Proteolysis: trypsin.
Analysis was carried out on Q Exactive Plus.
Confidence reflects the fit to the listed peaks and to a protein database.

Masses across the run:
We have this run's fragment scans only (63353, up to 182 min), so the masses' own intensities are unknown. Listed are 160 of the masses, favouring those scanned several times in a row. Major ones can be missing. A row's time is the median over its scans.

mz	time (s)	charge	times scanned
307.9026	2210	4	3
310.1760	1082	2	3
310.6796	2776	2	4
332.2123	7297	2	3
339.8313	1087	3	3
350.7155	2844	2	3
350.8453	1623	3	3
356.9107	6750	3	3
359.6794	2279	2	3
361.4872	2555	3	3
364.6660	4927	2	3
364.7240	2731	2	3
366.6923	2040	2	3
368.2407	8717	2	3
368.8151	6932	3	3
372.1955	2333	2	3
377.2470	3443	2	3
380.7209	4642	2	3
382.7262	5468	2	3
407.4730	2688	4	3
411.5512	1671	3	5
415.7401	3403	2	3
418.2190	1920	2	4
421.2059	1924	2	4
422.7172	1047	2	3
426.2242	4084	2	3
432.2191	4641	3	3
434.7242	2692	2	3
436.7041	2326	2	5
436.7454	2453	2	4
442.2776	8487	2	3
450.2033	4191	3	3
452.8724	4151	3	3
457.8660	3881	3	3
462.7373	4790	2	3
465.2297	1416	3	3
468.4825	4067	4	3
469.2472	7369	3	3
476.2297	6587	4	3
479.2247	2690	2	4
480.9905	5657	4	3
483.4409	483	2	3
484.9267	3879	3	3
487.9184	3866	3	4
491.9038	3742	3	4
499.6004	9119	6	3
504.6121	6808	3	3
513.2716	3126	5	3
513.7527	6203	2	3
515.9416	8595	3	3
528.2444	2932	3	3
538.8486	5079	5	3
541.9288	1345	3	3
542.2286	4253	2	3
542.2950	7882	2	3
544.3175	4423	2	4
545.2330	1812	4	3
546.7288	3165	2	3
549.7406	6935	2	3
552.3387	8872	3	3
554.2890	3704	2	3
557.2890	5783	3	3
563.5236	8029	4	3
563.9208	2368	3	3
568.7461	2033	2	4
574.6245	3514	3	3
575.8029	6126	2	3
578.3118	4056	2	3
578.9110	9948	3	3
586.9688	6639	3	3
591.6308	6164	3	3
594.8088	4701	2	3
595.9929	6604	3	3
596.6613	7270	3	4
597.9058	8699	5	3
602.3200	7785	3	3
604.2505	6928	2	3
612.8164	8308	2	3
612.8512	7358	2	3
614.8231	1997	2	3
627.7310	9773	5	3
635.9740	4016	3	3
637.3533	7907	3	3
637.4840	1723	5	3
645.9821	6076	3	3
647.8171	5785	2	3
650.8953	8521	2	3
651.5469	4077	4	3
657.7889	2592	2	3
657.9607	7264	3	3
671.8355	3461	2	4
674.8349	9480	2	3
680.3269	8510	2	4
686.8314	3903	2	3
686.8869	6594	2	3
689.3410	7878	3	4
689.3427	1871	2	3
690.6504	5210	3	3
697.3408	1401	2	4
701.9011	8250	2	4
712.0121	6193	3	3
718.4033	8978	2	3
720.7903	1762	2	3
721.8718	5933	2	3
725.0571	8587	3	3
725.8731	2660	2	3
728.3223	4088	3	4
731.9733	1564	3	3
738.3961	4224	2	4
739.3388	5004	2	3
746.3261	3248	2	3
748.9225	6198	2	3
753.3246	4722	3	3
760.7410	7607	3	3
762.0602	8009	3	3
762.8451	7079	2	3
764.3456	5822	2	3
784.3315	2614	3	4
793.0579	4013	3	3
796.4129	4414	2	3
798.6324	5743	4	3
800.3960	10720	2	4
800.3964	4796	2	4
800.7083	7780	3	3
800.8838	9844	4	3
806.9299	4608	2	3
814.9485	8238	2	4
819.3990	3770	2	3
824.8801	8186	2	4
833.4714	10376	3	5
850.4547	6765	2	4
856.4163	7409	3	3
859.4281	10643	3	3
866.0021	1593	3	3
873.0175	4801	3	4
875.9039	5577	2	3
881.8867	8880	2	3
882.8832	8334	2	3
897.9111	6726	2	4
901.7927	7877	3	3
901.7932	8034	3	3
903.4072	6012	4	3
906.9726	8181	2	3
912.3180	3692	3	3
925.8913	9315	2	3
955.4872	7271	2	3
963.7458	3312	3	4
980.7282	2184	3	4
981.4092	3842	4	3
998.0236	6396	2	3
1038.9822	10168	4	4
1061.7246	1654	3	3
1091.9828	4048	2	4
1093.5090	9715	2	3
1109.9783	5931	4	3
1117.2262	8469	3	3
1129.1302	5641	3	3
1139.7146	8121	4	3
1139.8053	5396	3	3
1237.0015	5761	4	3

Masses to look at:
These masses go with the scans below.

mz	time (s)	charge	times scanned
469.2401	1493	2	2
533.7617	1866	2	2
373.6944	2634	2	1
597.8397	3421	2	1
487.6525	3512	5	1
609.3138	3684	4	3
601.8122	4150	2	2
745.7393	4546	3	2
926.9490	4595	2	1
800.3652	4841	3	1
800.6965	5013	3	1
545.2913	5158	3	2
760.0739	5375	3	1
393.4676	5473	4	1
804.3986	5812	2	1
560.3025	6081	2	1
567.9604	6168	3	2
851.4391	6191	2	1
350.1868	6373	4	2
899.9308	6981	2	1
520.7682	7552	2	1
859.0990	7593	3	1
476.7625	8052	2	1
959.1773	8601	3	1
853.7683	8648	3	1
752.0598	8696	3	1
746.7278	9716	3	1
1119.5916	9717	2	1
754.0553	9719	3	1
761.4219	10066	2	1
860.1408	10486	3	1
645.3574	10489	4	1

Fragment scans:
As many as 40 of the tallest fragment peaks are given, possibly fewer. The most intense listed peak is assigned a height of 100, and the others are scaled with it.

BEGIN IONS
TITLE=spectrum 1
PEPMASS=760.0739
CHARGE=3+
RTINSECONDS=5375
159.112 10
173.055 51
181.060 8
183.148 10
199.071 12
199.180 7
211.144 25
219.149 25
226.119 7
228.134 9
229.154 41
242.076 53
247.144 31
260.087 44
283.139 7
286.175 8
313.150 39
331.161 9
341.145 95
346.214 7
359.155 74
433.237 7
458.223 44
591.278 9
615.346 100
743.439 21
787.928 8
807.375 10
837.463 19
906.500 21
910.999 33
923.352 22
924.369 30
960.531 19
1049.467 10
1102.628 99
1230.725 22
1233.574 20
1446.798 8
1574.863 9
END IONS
Sequence: (+43.01)-ESVVFVQTDKPVYKPGQSVK
How sure: probable, 90%
What each peak is: b1 = 173.055; internal VF-CO = 219.149; internal VQ = 228.134; y2-NH3 = 229.154; b2-H2O = 242.076; internal VF = 247.144; b2 = 260.087; internal PGQ = 283.139; internal SVV = 286.175; a3 = 331.161; b3-H2O = 341.145; internal VVF = 346.214; b3 = 359.155; b4 = 458.223; y6 = 615.346; y7 = 743.439; y14++ = 787.928; y15++ = 837.463; y8 = 906.500; y16++ = 910.999; y17++ = 960.531; y10 = 1102.628; y11 = 1230.725; y13 = 1446.798; y14 = 1574.863

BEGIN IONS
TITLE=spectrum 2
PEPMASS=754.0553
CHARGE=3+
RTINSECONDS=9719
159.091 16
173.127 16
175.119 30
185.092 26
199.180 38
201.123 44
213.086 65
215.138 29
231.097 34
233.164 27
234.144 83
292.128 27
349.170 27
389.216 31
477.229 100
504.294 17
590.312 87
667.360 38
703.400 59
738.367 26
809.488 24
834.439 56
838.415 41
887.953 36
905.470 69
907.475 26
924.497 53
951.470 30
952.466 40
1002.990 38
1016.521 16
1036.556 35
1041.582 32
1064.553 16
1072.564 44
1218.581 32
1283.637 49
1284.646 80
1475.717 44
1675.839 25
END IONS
Sequence: unknown

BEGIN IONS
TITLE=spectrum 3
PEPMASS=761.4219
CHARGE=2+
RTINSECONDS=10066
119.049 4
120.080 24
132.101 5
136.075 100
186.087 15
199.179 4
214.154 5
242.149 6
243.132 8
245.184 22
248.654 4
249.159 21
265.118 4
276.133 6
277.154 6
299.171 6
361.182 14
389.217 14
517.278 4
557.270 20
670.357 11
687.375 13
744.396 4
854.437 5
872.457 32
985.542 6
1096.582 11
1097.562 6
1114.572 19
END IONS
Sequence: QLFQGLGQLEYLL
How sure: confident, 99%
What each peak is: F immonium = 120.080; y1 = 132.101; Y immonium = 136.075; internal QG = 186.087; a2 = 214.154; b2 = 242.149; internal LE = 243.132; y2 = 245.184; internal YL-CO = 249.159; internal FQ = 276.133; internal YL = 277.154; internal QGL = 299.171; b3 = 389.217; b4 = 517.278; b5-NH3 = 557.270; b6-NH3 = 670.357; b6 = 687.375; b7 = 744.396; b8-H2O = 854.437; b8 = 872.457; b9 = 985.542; b10-H2O = 1096.582; b10-NH3 = 1097.562; b10 = 1114.572

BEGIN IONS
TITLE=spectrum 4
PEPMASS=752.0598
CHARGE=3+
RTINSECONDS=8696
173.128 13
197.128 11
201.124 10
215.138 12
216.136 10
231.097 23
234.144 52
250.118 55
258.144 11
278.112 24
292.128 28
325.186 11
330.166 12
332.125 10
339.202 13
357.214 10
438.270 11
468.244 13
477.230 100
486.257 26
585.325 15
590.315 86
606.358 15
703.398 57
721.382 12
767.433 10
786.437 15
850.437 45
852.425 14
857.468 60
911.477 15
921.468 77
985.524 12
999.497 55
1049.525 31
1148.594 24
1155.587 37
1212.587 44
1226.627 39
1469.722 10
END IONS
Sequence: AALTEVSLGSIYQAM(+15.99)ILGADSK
How sure: confident, 99%
What each peak is: internal SL-CO = 173.128; internal LT-H2O = 197.128; internal SL = 201.124; internal LT = 215.138; y2-H2O = 216.136; internal TE = 231.097; y2 = 234.144; internal SLG = 258.144; internal YQ = 292.128; internal TEV = 330.166; b4-H2O = 339.202; b4 = 357.214; b5-H2O = 468.244; y5 = 477.230; b5 = 486.257; b6 = 585.325; y6 = 590.315; y7 = 703.398; b8-H2O = 767.433; y8-CH4SO = 786.437; y8 = 850.437; y9-CH4SO = 857.468; b10-H2O = 911.477; y9 = 921.468; y10-CH4SO = 985.524; y10 = 1049.525; y11-CH4SO = 1148.594; y11 = 1212.587; y14 = 1469.722
Another precursor seems to contribute: NYAGVFMDAGLAFK [z=2] - b2 = 278.112; y6 = 606.358; y8 = 852.425; y9 = 999.497; y11 = 1155.587; y12 = 1226.627

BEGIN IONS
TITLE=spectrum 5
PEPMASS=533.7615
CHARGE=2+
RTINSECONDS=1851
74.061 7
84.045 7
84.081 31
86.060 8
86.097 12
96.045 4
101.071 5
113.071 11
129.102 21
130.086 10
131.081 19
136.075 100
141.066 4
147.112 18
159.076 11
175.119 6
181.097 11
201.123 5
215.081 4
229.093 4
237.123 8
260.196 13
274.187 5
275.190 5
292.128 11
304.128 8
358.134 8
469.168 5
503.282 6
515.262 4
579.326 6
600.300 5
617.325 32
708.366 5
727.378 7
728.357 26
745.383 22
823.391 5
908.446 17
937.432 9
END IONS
Sequence: GTYQNNELK
How sure: confident, 99%
What each peak is: T immonium = 74.061; E-H2O immonium = 84.045; K-NH3 immonium = 84.081; L/I immonium = 86.097; Q immonium = 101.071; y1-H2O = 129.102; y1-NH3 = 130.086; a2 = 131.081; Y immonium = 136.075; b2-H2O = 141.066; y1 = 147.112; b2 = 159.076; internal NN = 229.093; y2 = 260.196; internal YQ = 292.128; b3-H2O = 304.128; internal NNE = 358.134; y4 = 503.282; y5-NH3 = 600.300; y5 = 617.325; y6-H2O = 727.378; y6-NH3 = 728.357; y6 = 745.383; y7 = 908.446

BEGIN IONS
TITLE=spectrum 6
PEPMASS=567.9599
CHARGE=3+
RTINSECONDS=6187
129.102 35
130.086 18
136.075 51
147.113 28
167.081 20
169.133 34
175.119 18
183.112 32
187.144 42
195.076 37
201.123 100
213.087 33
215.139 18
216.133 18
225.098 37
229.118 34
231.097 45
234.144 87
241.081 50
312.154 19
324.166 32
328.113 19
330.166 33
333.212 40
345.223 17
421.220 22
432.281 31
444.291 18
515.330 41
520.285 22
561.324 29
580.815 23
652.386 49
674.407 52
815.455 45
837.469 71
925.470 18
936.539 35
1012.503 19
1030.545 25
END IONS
Sequence: EESPVSHVYLEVVSK
How sure: confident, 99%
What each peak is: y1-H2O = 129.102; y1-NH3 = 130.086; Y immonium = 136.075; y1 = 147.113; y2-H2O = 216.133; internal SH = 225.098; a2 = 231.097; y2 = 234.144; b2-H2O = 241.081; internal VSH = 324.166; b3-H2O = 328.113; y3 = 333.212; internal PVSH = 421.220; y4 = 432.281; internal PVSHV = 520.285; y5 = 561.324; y10++ = 580.815; y6 = 674.407; y7 = 837.469; y8 = 936.539
Another precursor seems to contribute: EVTLDLSQYHAVAVR [z=3] - y1 = 175.119; b2 = 229.118; b3 = 330.166; y3 = 345.223; y4 = 444.291; y5 = 515.330; y6 = 652.386; y7 = 815.455; y9 = 1030.545

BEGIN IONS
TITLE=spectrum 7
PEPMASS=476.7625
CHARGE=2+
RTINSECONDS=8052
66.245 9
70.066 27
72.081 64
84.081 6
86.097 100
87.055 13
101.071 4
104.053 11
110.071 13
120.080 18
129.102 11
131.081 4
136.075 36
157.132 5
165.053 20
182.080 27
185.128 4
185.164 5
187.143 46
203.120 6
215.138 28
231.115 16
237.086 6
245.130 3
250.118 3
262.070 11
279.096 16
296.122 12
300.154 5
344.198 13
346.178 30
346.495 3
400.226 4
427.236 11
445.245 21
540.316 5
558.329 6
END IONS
Sequence: TLMVLVNY
How sure: confident, 99%
What each peak is: V immonium = 72.081; L/I immonium = 86.097; N immonium = 87.055; M immonium = 104.053; Y immonium = 136.075; y1 = 182.080; a2 = 187.143; internal MV-CO = 203.120; b2 = 215.138; internal MV = 231.115; internal LM = 245.130; y2-NH3 = 279.096; y2 = 296.122; internal LMV = 344.198; b3 = 346.178; b4-H2O = 427.236; b4 = 445.245; b5-H2O = 540.316; b5 = 558.329

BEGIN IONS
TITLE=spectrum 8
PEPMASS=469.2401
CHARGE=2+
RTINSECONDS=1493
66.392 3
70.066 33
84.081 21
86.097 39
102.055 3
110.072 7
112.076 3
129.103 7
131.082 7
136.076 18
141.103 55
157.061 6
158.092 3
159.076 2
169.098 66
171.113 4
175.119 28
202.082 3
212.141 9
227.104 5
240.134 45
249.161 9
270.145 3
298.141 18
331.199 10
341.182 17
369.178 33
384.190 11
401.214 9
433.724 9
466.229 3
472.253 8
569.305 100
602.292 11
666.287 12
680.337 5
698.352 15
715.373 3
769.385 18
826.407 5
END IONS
Sequence: APTASSFTR
How sure: likely, 65%
What each peak is: P immonium = 70.066; a2 = 141.103; y1-NH3 = 158.092; b2 = 169.098; y1 = 175.119; b3 = 270.145; b4 = 341.182; y8++ = 433.724; y7 = 769.385

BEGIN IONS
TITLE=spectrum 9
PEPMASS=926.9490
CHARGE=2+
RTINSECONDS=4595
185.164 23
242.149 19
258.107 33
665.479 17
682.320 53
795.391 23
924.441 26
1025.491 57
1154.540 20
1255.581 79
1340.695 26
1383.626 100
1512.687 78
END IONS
Sequence: VLQEGATETEISMTSTR
How sure: confident, 99%
What each peak is: a2 = 185.164; internal LQ = 242.149; internal QE = 258.107; y6 = 682.320; y7 = 795.391; y8 = 924.441; y9 = 1025.491; y10 = 1154.540; y11 = 1255.581; y13 = 1383.626; y14 = 1512.687

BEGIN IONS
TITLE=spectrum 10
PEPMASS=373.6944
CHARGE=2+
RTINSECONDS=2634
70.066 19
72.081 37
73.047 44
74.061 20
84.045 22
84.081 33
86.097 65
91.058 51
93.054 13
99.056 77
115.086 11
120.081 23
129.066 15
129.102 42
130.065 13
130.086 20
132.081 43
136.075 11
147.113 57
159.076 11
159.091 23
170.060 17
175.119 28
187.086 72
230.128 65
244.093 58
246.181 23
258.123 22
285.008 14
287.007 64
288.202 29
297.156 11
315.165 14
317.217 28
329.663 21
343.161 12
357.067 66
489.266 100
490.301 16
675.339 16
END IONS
Sequence: AWGDAVK
How sure: confident, 99%
What each peak is: V immonium = 72.081; K-NH3 immonium = 84.081; y1-H2O = 129.102; y1-NH3 = 130.086; y1 = 147.113; W immonium = 159.091; a2 = 230.128; internal GDA = 244.093; y2 = 246.181; b2 = 258.123; y3 = 317.217; y6-NH3++ = 329.663; internal GDAV = 343.161; y5 = 489.266; y6 = 675.339

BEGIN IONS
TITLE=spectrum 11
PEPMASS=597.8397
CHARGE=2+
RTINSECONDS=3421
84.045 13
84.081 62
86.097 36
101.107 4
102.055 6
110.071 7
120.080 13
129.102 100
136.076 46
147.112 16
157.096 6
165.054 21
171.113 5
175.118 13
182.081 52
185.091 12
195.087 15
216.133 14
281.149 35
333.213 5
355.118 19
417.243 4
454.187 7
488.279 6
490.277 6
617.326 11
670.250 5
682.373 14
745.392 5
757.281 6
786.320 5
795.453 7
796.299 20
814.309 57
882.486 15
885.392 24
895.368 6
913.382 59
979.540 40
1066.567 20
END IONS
Sequence: KSPSISYVSVK
How sure: confident, 99%
What each peak is: K-NH3 immonium = 84.081; L/I immonium = 86.097; a1 = 101.107; y1-H2O = 129.102; Y immonium = 136.076; y1 = 147.112; b2 = 216.133; y3 = 333.213; y9++ = 490.277; y6 = 682.373; b7-H2O = 745.392; y7 = 795.453; y8 = 882.486; y9 = 979.540; y10 = 1066.567

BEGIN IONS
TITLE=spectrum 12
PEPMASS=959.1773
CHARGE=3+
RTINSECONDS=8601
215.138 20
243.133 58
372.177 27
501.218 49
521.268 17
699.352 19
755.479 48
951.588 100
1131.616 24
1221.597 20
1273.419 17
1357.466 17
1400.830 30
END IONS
Sequence: LEEELPITAC(+57.02)GVYTYGKPVPGLVTLR
How sure: probable, 90%
What each peak is: a2 = 215.138; b2 = 243.133; b3 = 372.177; b4 = 501.218; y7 = 755.479; y9 = 951.588; y21++ = 1131.616; y13 = 1400.830

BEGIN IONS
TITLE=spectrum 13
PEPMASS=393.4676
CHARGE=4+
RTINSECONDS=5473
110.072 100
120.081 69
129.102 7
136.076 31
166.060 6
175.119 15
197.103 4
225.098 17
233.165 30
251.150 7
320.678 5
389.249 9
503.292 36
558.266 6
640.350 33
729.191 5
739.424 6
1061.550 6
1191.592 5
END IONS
Sequence: IFIHSSFVHNLTR
How sure: probable, 90%
What each peak is: H immonium = 110.072; F immonium = 120.081; y1 = 175.119; internal HS-CO = 197.103; internal HS = 225.098; a2 = 233.165; internal IH = 251.150; y5++ = 320.678; y3 = 389.249; y4 = 503.292; y5 = 640.350; y6 = 739.424

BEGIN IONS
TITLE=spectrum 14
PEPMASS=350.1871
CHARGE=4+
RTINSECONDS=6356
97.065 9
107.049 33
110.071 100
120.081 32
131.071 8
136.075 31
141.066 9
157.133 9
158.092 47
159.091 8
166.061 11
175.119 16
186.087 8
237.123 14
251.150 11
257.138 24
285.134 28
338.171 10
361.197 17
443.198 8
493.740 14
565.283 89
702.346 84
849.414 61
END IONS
Sequence: LNAIHFHGFWR
How sure: confident, 99%
What each peak is: H immonium = 110.071; F immonium = 120.081; y1-NH3 = 158.092; W immonium = 159.091; y1 = 175.119; internal NA = 186.087; internal IH = 251.150; internal HF-CO = 257.138; internal HF = 285.134; y2 = 361.197; y7++ = 493.740; y4 = 565.283; y5 = 702.346; y6 = 849.414

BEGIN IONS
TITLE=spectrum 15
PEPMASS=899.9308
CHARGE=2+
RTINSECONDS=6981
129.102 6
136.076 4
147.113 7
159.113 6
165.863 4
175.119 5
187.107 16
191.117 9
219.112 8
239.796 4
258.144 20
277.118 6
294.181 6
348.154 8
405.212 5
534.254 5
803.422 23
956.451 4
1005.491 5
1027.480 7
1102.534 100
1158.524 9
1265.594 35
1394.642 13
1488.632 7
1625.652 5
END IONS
Sequence: SVAFEYPSDAVEEVTR
How sure: confident, 99%
What each peak is: Y immonium = 136.076; a2 = 159.113; y1 = 175.119; b2 = 187.107; internal AF-CO = 191.117; internal AF = 219.112; b3 = 258.144; internal FE = 277.118; internal AFE = 348.154; b4 = 405.212; b5 = 534.254; y7 = 803.422; y9 = 1005.491; y10 = 1102.534; y11 = 1265.594; y12 = 1394.642

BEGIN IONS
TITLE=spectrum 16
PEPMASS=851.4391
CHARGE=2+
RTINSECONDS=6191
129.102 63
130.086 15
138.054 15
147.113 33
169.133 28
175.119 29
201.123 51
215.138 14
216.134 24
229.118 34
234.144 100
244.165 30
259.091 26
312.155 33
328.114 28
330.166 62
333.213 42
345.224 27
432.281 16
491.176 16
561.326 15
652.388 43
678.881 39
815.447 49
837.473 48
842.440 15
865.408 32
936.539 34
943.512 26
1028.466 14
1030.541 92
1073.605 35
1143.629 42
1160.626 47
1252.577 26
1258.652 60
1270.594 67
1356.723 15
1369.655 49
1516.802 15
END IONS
Same neutral mass as scan 6, in a different charge state and at about the same time. The peaks in common include that scan's y1, y2, y3, y4, y5, y7 and y8.
Sequence: EESPVSHVYLEVVSK
How sure: confident, 99%
What each peak is: y1-H2O = 129.102; y1-NH3 = 130.086; y1 = 147.113; y2-H2O = 216.134; y2 = 234.144; b2 = 259.091; b3-H2O = 328.114; y3 = 333.213; y4 = 432.281; y5 = 561.326; y12++ = 678.881; y7 = 837.473; prec-H2O++ = 842.440; b8 = 865.408; y8 = 936.539; b9 = 1028.466; y9 = 1073.605; y10 = 1160.626; b11-H2O = 1252.577; b11 = 1270.594; b12 = 1369.655
Another precursor seems to contribute: EVTLDLSQYHAVAVR [z=2] - y1 = 175.119; b2 = 229.118; b3 = 330.166; y3 = 345.224; y6 = 652.388; y7 = 815.447; y8 = 943.512; y9 = 1030.541; y10 = 1143.629; y11 = 1258.652

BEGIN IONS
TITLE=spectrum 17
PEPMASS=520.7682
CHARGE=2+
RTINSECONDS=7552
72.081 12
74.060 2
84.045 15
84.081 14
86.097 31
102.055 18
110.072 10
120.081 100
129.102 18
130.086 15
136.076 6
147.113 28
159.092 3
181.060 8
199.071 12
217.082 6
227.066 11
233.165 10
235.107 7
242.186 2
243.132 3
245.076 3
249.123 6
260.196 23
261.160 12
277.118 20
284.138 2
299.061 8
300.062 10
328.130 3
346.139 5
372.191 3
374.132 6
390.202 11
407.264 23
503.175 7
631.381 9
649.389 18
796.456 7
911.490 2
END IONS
Sequence: EDFELFLK
How sure: confident, 99%
What each peak is: E-H2O immonium = 84.045; K-NH3 immonium = 84.081; L/I immonium = 86.097; a1 = 102.055; F immonium = 120.081; y1-H2O = 129.102; y1-NH3 = 130.086; y1 = 147.113; a2 = 217.082; b2-H2O = 227.066; internal LF-CO = 233.165; y2-H2O = 242.186; internal EL = 243.132; b2 = 245.076; internal FE-CO = 249.123; y2 = 260.196; internal LF = 261.160; internal FE = 277.118; internal FEL-H2O = 372.191; b3-H2O = 374.132; internal FEL = 390.202; y3 = 407.264; b4-H2O = 503.175; y5-H2O = 631.381; y5 = 649.389; y6 = 796.456; y7 = 911.490

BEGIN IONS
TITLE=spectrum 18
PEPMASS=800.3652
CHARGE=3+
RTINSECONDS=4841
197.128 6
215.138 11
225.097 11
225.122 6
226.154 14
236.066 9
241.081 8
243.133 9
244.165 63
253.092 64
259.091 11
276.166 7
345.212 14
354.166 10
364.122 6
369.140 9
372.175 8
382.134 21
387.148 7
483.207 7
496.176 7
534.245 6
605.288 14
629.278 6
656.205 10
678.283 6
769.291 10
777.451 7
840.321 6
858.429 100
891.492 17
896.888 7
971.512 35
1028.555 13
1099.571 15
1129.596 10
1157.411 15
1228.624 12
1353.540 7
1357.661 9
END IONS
Sequence: DHENC(+57.02)ISGEDITHNGIVYTPK
How sure: probable, 90%
What each peak is: internal IT-H2O = 197.128; internal IT = 215.138; a2 = 225.097; y2-H2O = 226.154; y2 = 244.165; b2 = 253.092; y3 = 345.212; b3-H2O = 364.122; b3 = 382.134; b4 = 496.176; b5 = 656.205; b6 = 769.291; y7 = 777.451; y8 = 891.492; y9 = 1028.555; y10 = 1129.596; b10 = 1157.411; b12-H2O = 1353.540
Another precursor seems to contribute: ELEEQLGPVAEETR [z=2] - b2 = 243.133; y2 = 276.166; b3 = 372.175; y5 = 605.288; b5 = 629.278; y8 = 858.429; y9 = 971.512; y10 = 1099.571; y12 = 1357.661

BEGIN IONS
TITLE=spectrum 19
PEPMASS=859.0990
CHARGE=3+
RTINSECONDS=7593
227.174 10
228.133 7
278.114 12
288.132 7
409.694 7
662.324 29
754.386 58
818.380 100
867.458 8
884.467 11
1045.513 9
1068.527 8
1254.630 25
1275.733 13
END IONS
Sequence: LKPESELSPSWIYNLPGM(+15.99)QQNK
How sure: possible, 40%
Alternative assignments: LKPESELSPSWIYNLP(+15.99)GMQQNK [unlikely, 20%]
What each peak is (first sequence): internal NL = 228.133; internal YN = 278.114; y7++ = 409.694; y12++ = 754.386; y7 = 818.380; b8-NH3 = 867.458; b8 = 884.467; y9 = 1045.513; b11 = 1254.630

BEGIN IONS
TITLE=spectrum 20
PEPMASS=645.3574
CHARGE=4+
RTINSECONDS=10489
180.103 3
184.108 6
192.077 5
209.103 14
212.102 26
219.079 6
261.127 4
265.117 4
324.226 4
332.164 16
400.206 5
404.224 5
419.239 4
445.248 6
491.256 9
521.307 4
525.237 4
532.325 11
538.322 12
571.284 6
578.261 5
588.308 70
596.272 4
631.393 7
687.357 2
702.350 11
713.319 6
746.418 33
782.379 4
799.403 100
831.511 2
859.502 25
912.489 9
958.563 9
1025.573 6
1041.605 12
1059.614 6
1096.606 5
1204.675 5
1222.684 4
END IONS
Sequence: AHPLLVDIVTYLM(+15.99)ALIPNPSTQR
How sure: confident, 99%
What each peak is: internal PN-CO = 184.108; b2 = 209.103; internal PN = 212.102; internal M(+15.99)A = 219.079; internal LM(+15.99) = 261.127; internal TY = 265.117; internal PLL = 324.226; internal LM(+15.99)A = 332.164; y7++ = 400.206; y3 = 404.224; b4 = 419.239; internal LM(+15.99)AL = 445.248; y4 = 491.256; b10-H2O++ = 521.307; internal TYLM(+15.99) = 525.237; b5 = 532.325; internal PLLVD = 538.322; y5-NH3 = 571.284; y5 = 588.308; b6 = 631.393; y6 = 702.350; b7 = 746.418; y7-NH3 = 782.379; y7 = 799.403; a8 = 831.511; b8 = 859.502; y8 = 912.489; b9 = 958.563; y9 = 1025.573; b10-H2O = 1041.605; b10 = 1059.614; y10 = 1096.606; b11-H2O = 1204.675; b11 = 1222.684

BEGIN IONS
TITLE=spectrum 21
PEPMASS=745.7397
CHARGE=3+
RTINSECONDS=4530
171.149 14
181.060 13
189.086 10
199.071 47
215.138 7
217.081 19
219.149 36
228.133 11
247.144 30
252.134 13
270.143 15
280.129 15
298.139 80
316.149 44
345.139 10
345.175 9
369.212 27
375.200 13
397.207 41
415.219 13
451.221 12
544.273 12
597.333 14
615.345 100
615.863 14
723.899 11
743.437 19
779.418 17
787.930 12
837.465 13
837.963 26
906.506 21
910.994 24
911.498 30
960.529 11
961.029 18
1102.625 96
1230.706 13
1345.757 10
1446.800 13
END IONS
Relative to scan 1, the neutral mass is about 43.00 Da lighter. Recurring here: that scan's y8, y10, y11, y13, y14++, y15++, y16++ and y17++. Moved by the same mass: scan 1's b2 to 217.081, b3 to 316.149, b4 to 415.219.
Sequence: ESVVFVQTDKPVYKPGQSVK
How sure: confident, 99%
What each peak is: a2 = 189.086; b2-H2O = 199.071; b2 = 217.081; internal VF-CO = 219.149; internal VQ = 228.133; internal VF = 247.144; b3-H2O = 298.139; b3 = 316.149; internal QTD = 345.139; internal TDK = 345.175; internal FVQ = 375.200; b4-H2O = 397.207; b4 = 415.219; b5-H2O = 544.273; y6-H2O = 597.333; y6 = 615.345; y11++ = 615.863; y13++ = 723.899; y7 = 743.437; y14-NH3++ = 779.418; y14++ = 787.930; y15++ = 837.465; y15++ 13C = 837.963; y8 = 906.506; y16++ = 910.994; y16++ 13C = 911.498; y17++ = 960.529; y17++ 13C = 961.029; y10 = 1102.625; y11 = 1230.706; y12 = 1345.757; y13 = 1446.800

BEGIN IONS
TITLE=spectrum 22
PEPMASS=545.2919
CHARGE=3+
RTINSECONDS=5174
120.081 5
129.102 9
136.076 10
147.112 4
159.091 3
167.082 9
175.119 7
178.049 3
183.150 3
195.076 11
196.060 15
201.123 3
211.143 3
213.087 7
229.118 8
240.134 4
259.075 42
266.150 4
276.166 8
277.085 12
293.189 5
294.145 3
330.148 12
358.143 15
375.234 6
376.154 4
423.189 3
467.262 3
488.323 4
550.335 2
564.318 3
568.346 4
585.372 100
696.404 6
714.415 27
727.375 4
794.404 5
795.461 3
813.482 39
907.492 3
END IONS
Sequence: (-17.03)-QKVQPYLDEFQKK
How sure: probable, 90%
What each peak is: F immonium = 120.081; y1-H2O = 129.102; Y immonium = 136.076; y1 = 147.112; b2 = 240.134; b4 = 467.262; y4 = 550.335; b5 = 564.318; b6 = 727.375; y6 = 794.404; y7 = 907.492

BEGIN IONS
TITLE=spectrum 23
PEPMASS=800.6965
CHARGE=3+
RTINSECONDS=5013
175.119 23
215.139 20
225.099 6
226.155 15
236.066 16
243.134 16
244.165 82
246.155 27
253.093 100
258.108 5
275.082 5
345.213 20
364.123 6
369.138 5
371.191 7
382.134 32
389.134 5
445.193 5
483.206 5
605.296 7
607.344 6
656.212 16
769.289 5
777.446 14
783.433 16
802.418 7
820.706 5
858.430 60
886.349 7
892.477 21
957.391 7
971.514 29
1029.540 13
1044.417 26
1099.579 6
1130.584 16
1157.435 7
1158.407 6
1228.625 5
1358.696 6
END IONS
Compared with scan 18, the neutral mass is about 0.99 Da heavier. Recurring here: that scan's b2, b3, b5, b6, y2, y3 and y7. Shifted by that mass: that scan's y8 to 892.477, y9 to 1029.540, y10 to 1130.584.
Sequence: DHENC(+57.02)ISGEDITHN(+0.98)GIVYTPK
How sure: confident, 99%
What each peak is: internal IT = 215.139; a2 = 225.099; y2-H2O = 226.155; y2 = 244.165; b2 = 253.093; internal NC(+57.02) = 275.082; y3 = 345.213; b3-H2O = 364.123; b3 = 382.134; y5 = 607.344; b5 = 656.212; b6 = 769.289; y7 = 777.446; y8 = 892.477; y9 = 1029.540; y10 = 1130.584; y12 = 1358.696

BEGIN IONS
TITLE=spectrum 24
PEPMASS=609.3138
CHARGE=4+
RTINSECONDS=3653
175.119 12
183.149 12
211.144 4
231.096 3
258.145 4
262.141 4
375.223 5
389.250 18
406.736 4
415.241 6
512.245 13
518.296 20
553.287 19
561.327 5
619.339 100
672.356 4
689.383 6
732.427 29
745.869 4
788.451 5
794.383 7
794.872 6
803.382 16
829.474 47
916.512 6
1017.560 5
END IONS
Sequence: RPEEPPRKDPSSNDPLTETIR
How sure: probable, 90%
What each peak is: y1 = 175.119; internal PL-CO = 183.149; internal PL = 211.144; internal TE = 231.096; y3 = 389.250; y7++ = 415.241; b4 = 512.245; y4 = 518.296; b9++ = 553.287; y5 = 619.339; y6 = 732.427; b13++ = 745.869; b14-H2O++ = 794.383; b14-NH3++ = 794.872; b14++ = 803.382; y7 = 829.474

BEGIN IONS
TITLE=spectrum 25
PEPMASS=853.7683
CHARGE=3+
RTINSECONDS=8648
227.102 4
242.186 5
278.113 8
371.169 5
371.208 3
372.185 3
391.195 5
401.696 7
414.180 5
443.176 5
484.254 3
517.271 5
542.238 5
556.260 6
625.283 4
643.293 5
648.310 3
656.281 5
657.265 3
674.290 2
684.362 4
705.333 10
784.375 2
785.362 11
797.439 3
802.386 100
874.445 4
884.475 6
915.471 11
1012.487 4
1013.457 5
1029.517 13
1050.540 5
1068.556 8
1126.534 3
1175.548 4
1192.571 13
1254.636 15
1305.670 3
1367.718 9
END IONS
Sequence: LKPESELSPSWIYNLPGMQQNK
How sure: confident, 99%
What each peak is: internal PE = 227.102; b2 = 242.186; internal YN = 278.113; internal PSW = 371.169; y3-NH3 = 372.185; internal IYN = 391.195; y7++ = 401.696; internal PGMQ = 414.180; internal PESE = 443.176; internal PSWI = 484.254; y4 = 517.271; internal PGMQQ = 542.238; internal PESEL = 556.260; internal PESELS = 643.293; y5 = 648.310; internal PGMQQN = 656.281; b6 = 684.362; y6 = 705.333; y7-NH3 = 785.362; b7 = 797.439; y7 = 802.386; b8 = 884.475; y8 = 915.471; y9-NH3 = 1012.487; y9 = 1029.517; b10-H2O = 1050.540; b10 = 1068.556; y10-NH3 = 1175.548; y10 = 1192.571; b11 = 1254.636; y11 = 1305.670; b12 = 1367.718

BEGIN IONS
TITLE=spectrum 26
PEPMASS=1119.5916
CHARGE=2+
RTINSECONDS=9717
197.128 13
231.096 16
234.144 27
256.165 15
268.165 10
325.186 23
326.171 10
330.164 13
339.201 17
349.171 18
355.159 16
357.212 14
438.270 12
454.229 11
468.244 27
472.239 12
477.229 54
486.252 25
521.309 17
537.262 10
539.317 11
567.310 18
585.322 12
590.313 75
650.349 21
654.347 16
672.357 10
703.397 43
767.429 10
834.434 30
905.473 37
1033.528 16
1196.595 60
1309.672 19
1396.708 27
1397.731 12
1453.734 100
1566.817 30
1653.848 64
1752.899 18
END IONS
Compared with scan 4, the neutral mass is about 15.99 Da lighter. Shared peaks include scan 4's b4, b5, b6, y2, y5, y6 and y7. Moved by the same mass: that scan's y8 to 834.434, y9 to 905.473, y10 to 1033.528, y11 to 1196.595, y14 to 1453.734.
Sequence: AALTEVSLGSIYQAMILGADSK
How sure: confident, 99%
What each peak is: internal TE = 231.096; y2 = 234.144; b3 = 256.165; internal TEV = 330.164; b4-H2O = 339.201; y3 = 349.171; b4 = 357.212; b5-H2O = 468.244; y5 = 477.229; b5 = 486.252; b6-H2O = 567.310; b6 = 585.322; y6 = 590.313; b7-H2O = 654.347; b7 = 672.357; y7 = 703.397; b8-H2O = 767.429; y8 = 834.434; y9 = 905.473; y10 = 1033.528; y11 = 1196.595; y12 = 1309.672; y13 = 1396.708; y14 = 1453.734; y15 = 1566.817; y16 = 1653.848

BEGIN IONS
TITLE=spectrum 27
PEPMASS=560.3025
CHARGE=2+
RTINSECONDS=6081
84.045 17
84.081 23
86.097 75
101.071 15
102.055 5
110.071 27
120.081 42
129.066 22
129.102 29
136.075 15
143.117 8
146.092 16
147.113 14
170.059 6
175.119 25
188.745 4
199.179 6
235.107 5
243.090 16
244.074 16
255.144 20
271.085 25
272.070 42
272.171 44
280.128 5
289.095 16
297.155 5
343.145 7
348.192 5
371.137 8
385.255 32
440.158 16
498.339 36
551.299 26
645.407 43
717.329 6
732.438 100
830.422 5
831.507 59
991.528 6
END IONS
Sequence: QC(+57.02)VSFIIPR
How sure: confident, 99%
What each peak is: Q-NH3 immonium = 84.045; L/I immonium = 86.097; a1 = 101.071; F immonium = 120.081; y1 = 175.119; internal SF = 235.107; y2-NH3 = 255.144; b2-H2O = 271.085; b2-NH3 = 272.070; y2 = 272.171; b2 = 289.095; internal SFI = 348.192; b3-NH3 = 371.137; y3 = 385.255; y4 = 498.339; prec-H2O++ = 551.299; y5 = 645.407; y6 = 732.438; b7-H2O = 830.422; y7 = 831.507; y8 = 991.528

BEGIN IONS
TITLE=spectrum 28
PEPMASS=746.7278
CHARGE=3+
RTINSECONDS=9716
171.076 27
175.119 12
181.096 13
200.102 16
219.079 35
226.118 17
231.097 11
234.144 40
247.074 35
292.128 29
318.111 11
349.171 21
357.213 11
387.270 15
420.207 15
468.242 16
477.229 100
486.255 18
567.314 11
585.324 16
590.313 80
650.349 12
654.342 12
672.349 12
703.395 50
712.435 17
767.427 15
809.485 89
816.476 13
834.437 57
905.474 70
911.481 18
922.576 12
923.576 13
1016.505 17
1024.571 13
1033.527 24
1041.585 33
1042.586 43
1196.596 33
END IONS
The same neutral mass as scan 26, at another charge and at about the same time. Recurring here: scan 26's y3, y5, y6, y7, y8, y9, y10 and y11.
Sequence: AALTEVSLGSIYQAMILGADSK
How sure: confident, 99%
What each peak is: internal QA = 200.102; internal TE = 231.097; y2 = 234.144; internal YQ = 292.128; y3 = 349.171; b4 = 357.213; y4 = 420.207; b5-H2O = 468.242; y5 = 477.229; b5 = 486.255; b6-H2O = 567.314; b6 = 585.324; y6 = 590.313; b7-H2O = 654.342; b7 = 672.349; y7 = 703.395; b8-H2O = 767.427; y8 = 834.437; y9 = 905.474; b10-H2O = 911.481; y10-NH3 = 1016.505; b11-H2O = 1024.571; y10 = 1033.527; b11 = 1042.586; y11 = 1196.596

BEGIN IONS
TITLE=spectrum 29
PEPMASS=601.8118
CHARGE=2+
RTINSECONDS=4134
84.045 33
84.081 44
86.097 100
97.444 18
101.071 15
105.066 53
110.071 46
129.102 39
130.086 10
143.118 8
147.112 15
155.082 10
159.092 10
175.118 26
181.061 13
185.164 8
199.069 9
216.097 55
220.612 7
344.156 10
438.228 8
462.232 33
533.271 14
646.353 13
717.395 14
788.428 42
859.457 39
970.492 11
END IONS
Sequence: SQQAAALAWEK
How sure: confident, 99%
What each peak is: E-H2O immonium = 84.045; K-NH3 immonium = 84.081; L/I immonium = 86.097; Q immonium = 101.071; y1-H2O = 129.102; y1-NH3 = 130.086; y1 = 147.112; W immonium = 159.092; b2-NH3 = 199.069; b2 = 216.097; b3 = 344.156; y3 = 462.232; y4 = 533.271; y5 = 646.353; y6 = 717.395; y7 = 788.428; y8 = 859.457; y9-NH3 = 970.492

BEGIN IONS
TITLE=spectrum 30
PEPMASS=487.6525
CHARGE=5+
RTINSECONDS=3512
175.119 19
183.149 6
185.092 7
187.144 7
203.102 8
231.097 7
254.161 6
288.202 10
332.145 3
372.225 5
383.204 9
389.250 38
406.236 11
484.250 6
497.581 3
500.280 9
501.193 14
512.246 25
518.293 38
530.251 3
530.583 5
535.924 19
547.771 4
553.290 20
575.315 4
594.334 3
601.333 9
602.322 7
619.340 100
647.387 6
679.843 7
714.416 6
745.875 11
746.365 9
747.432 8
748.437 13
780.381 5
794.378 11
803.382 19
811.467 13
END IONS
The same neutral mass as scan 24, at another charge, but 2 min earlier. Recurring here: that scan's b4, b9++, b13++, b14++, y1, y3, y4 and y5.
Sequence: RPEEPPRKDPSSNDPLTETIR
How sure: confident, 99%
What each peak is: y1 = 175.119; internal PS = 185.092; internal TE-CO = 203.102; internal TE = 231.097; b2 = 254.161; y2 = 288.202; internal TET = 332.145; y3-NH3 = 372.225; b3 = 383.204; y3 = 389.250; y7-H2O++ = 406.236; prec-NH3^5 = 484.250; b13+++ = 497.581; y4-H2O = 500.280; internal PSSND = 501.193; b4 = 512.246; y4 = 518.293; b14+++ = 535.924; b9++ = 553.290; internal PPRKD = 594.334; y5-H2O = 601.333; y5 = 619.340; b12-H2O++ = 679.843; y6-H2O = 714.416; b13++ = 745.875; b14-H2O++ = 794.378; b14++ = 803.382; y7-H2O = 811.467

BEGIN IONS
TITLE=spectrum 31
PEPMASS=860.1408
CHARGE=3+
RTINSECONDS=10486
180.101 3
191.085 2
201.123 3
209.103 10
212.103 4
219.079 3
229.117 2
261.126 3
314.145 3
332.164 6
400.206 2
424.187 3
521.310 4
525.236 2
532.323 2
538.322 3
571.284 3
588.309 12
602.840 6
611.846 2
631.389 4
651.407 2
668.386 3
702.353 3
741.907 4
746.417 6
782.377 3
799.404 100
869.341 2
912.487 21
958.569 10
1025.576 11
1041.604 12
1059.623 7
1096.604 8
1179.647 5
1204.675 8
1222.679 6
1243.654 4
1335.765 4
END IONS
Same neutral mass as scan 20, in a different charge state and at about the same time. Shared peaks include that scan's b11, y5, y6, y7, y7++, y8, y9 and y10.
Sequence: AHPLLVDIVTYLM(+15.99)ALIPNPSTQR
How sure: confident, 99%
What each peak is: internal M(+15.99)A-CO = 191.085; internal VT = 201.123; b2 = 209.103; internal PN = 212.103; internal M(+15.99)A = 219.079; internal DI = 229.117; internal LM(+15.99) = 261.126; internal LM(+15.99)A = 332.164; y7++ = 400.206; internal YLM(+15.99) = 424.187; b10-H2O++ = 521.310; internal TYLM(+15.99) = 525.236; b5 = 532.323; internal PLLVD = 538.322; y5-NH3 = 571.284; y5 = 588.309; b11-H2O++ = 602.840; b11++ = 611.846; b6 = 631.389; internal PLLVDI = 651.407; b12++ = 668.386; y6 = 702.353; b13++ = 741.907; b7 = 746.417; y7-NH3 = 782.377; y7 = 799.404; y8 = 912.487; b9 = 958.569; y9 = 1025.576; b10-H2O = 1041.604; b10 = 1059.623; y10 = 1096.604; y11-CH4SO = 1179.647; b11-H2O = 1204.675; b11 = 1222.679; y11 = 1243.654; b12 = 1335.765

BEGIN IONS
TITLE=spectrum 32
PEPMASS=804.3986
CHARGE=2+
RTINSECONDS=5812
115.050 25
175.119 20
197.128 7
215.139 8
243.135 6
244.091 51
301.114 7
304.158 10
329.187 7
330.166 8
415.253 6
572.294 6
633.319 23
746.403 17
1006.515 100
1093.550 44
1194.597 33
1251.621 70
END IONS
Sequence: GGEIGTSPYISLEER
How sure: confident, 99%
What each peak is: b2 = 115.050; y1 = 175.119; internal EI-CO = 215.139; internal EI = 243.135; b3 = 244.091; y2 = 304.158; internal SLE = 330.166; y5 = 633.319; y6 = 746.403; y8 = 1006.515; y9 = 1093.550; y10 = 1194.597; y11 = 1251.621

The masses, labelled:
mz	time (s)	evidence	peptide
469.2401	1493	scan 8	APTASSFTR (uncertain)
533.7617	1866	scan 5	GTYQNNELK
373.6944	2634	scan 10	AWGDAVK
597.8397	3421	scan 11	KSPSISYVSVK
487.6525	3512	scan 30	RPEEPPRKDPSSNDPLTETIR
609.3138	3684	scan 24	RPEEPPRKDPSSNDPLTETIR
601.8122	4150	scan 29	SQQAAALAWEK
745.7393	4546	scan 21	ESVVFVQTDKPVYKPGQSVK
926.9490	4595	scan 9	VLQEGATETEISMTSTR
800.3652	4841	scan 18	DHENC(+57.02)ISGEDITHNGIVYTPK
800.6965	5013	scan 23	DHENC(+57.02)ISGEDITHN(+0.98)GIVYTPK
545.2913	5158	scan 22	(-17.03)-QKVQPYLDEFQKK
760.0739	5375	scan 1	(+43.01)-ESVVFVQTDKPVYKPGQSVK
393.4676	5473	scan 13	IFIHSSFVHNLTR
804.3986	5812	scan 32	GGEIGTSPYISLEER
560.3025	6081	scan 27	QC(+57.02)VSFIIPR
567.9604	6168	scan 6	EESPVSHVYLEVVSK
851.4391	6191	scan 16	EESPVSHVYLEVVSK
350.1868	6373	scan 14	LNAIHFHGFWR
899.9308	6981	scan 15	SVAFEYPSDAVEEVTR
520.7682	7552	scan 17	EDFELFLK
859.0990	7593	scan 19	LKPESELSPSWIYNLPGM(+15.99)QQNK (only a guess)
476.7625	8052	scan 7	TLMVLVNY
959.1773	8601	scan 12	LEEELPITAC(+57.02)GVYTYGKPVPGLVTLR
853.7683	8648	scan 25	LKPESELSPSWIYNLPGMQQNK
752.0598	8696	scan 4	AALTEVSLGSIYQAM(+15.99)ILGADSK
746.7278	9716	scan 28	AALTEVSLGSIYQAMILGADSK
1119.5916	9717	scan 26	AALTEVSLGSIYQAMILGADSK
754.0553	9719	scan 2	no label
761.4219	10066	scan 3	QLFQGLGQLEYLL
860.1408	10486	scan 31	AHPLLVDIVTYLM(+15.99)ALIPNPSTQR
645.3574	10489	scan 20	AHPLLVDIVTYLM(+15.99)ALIPNPSTQR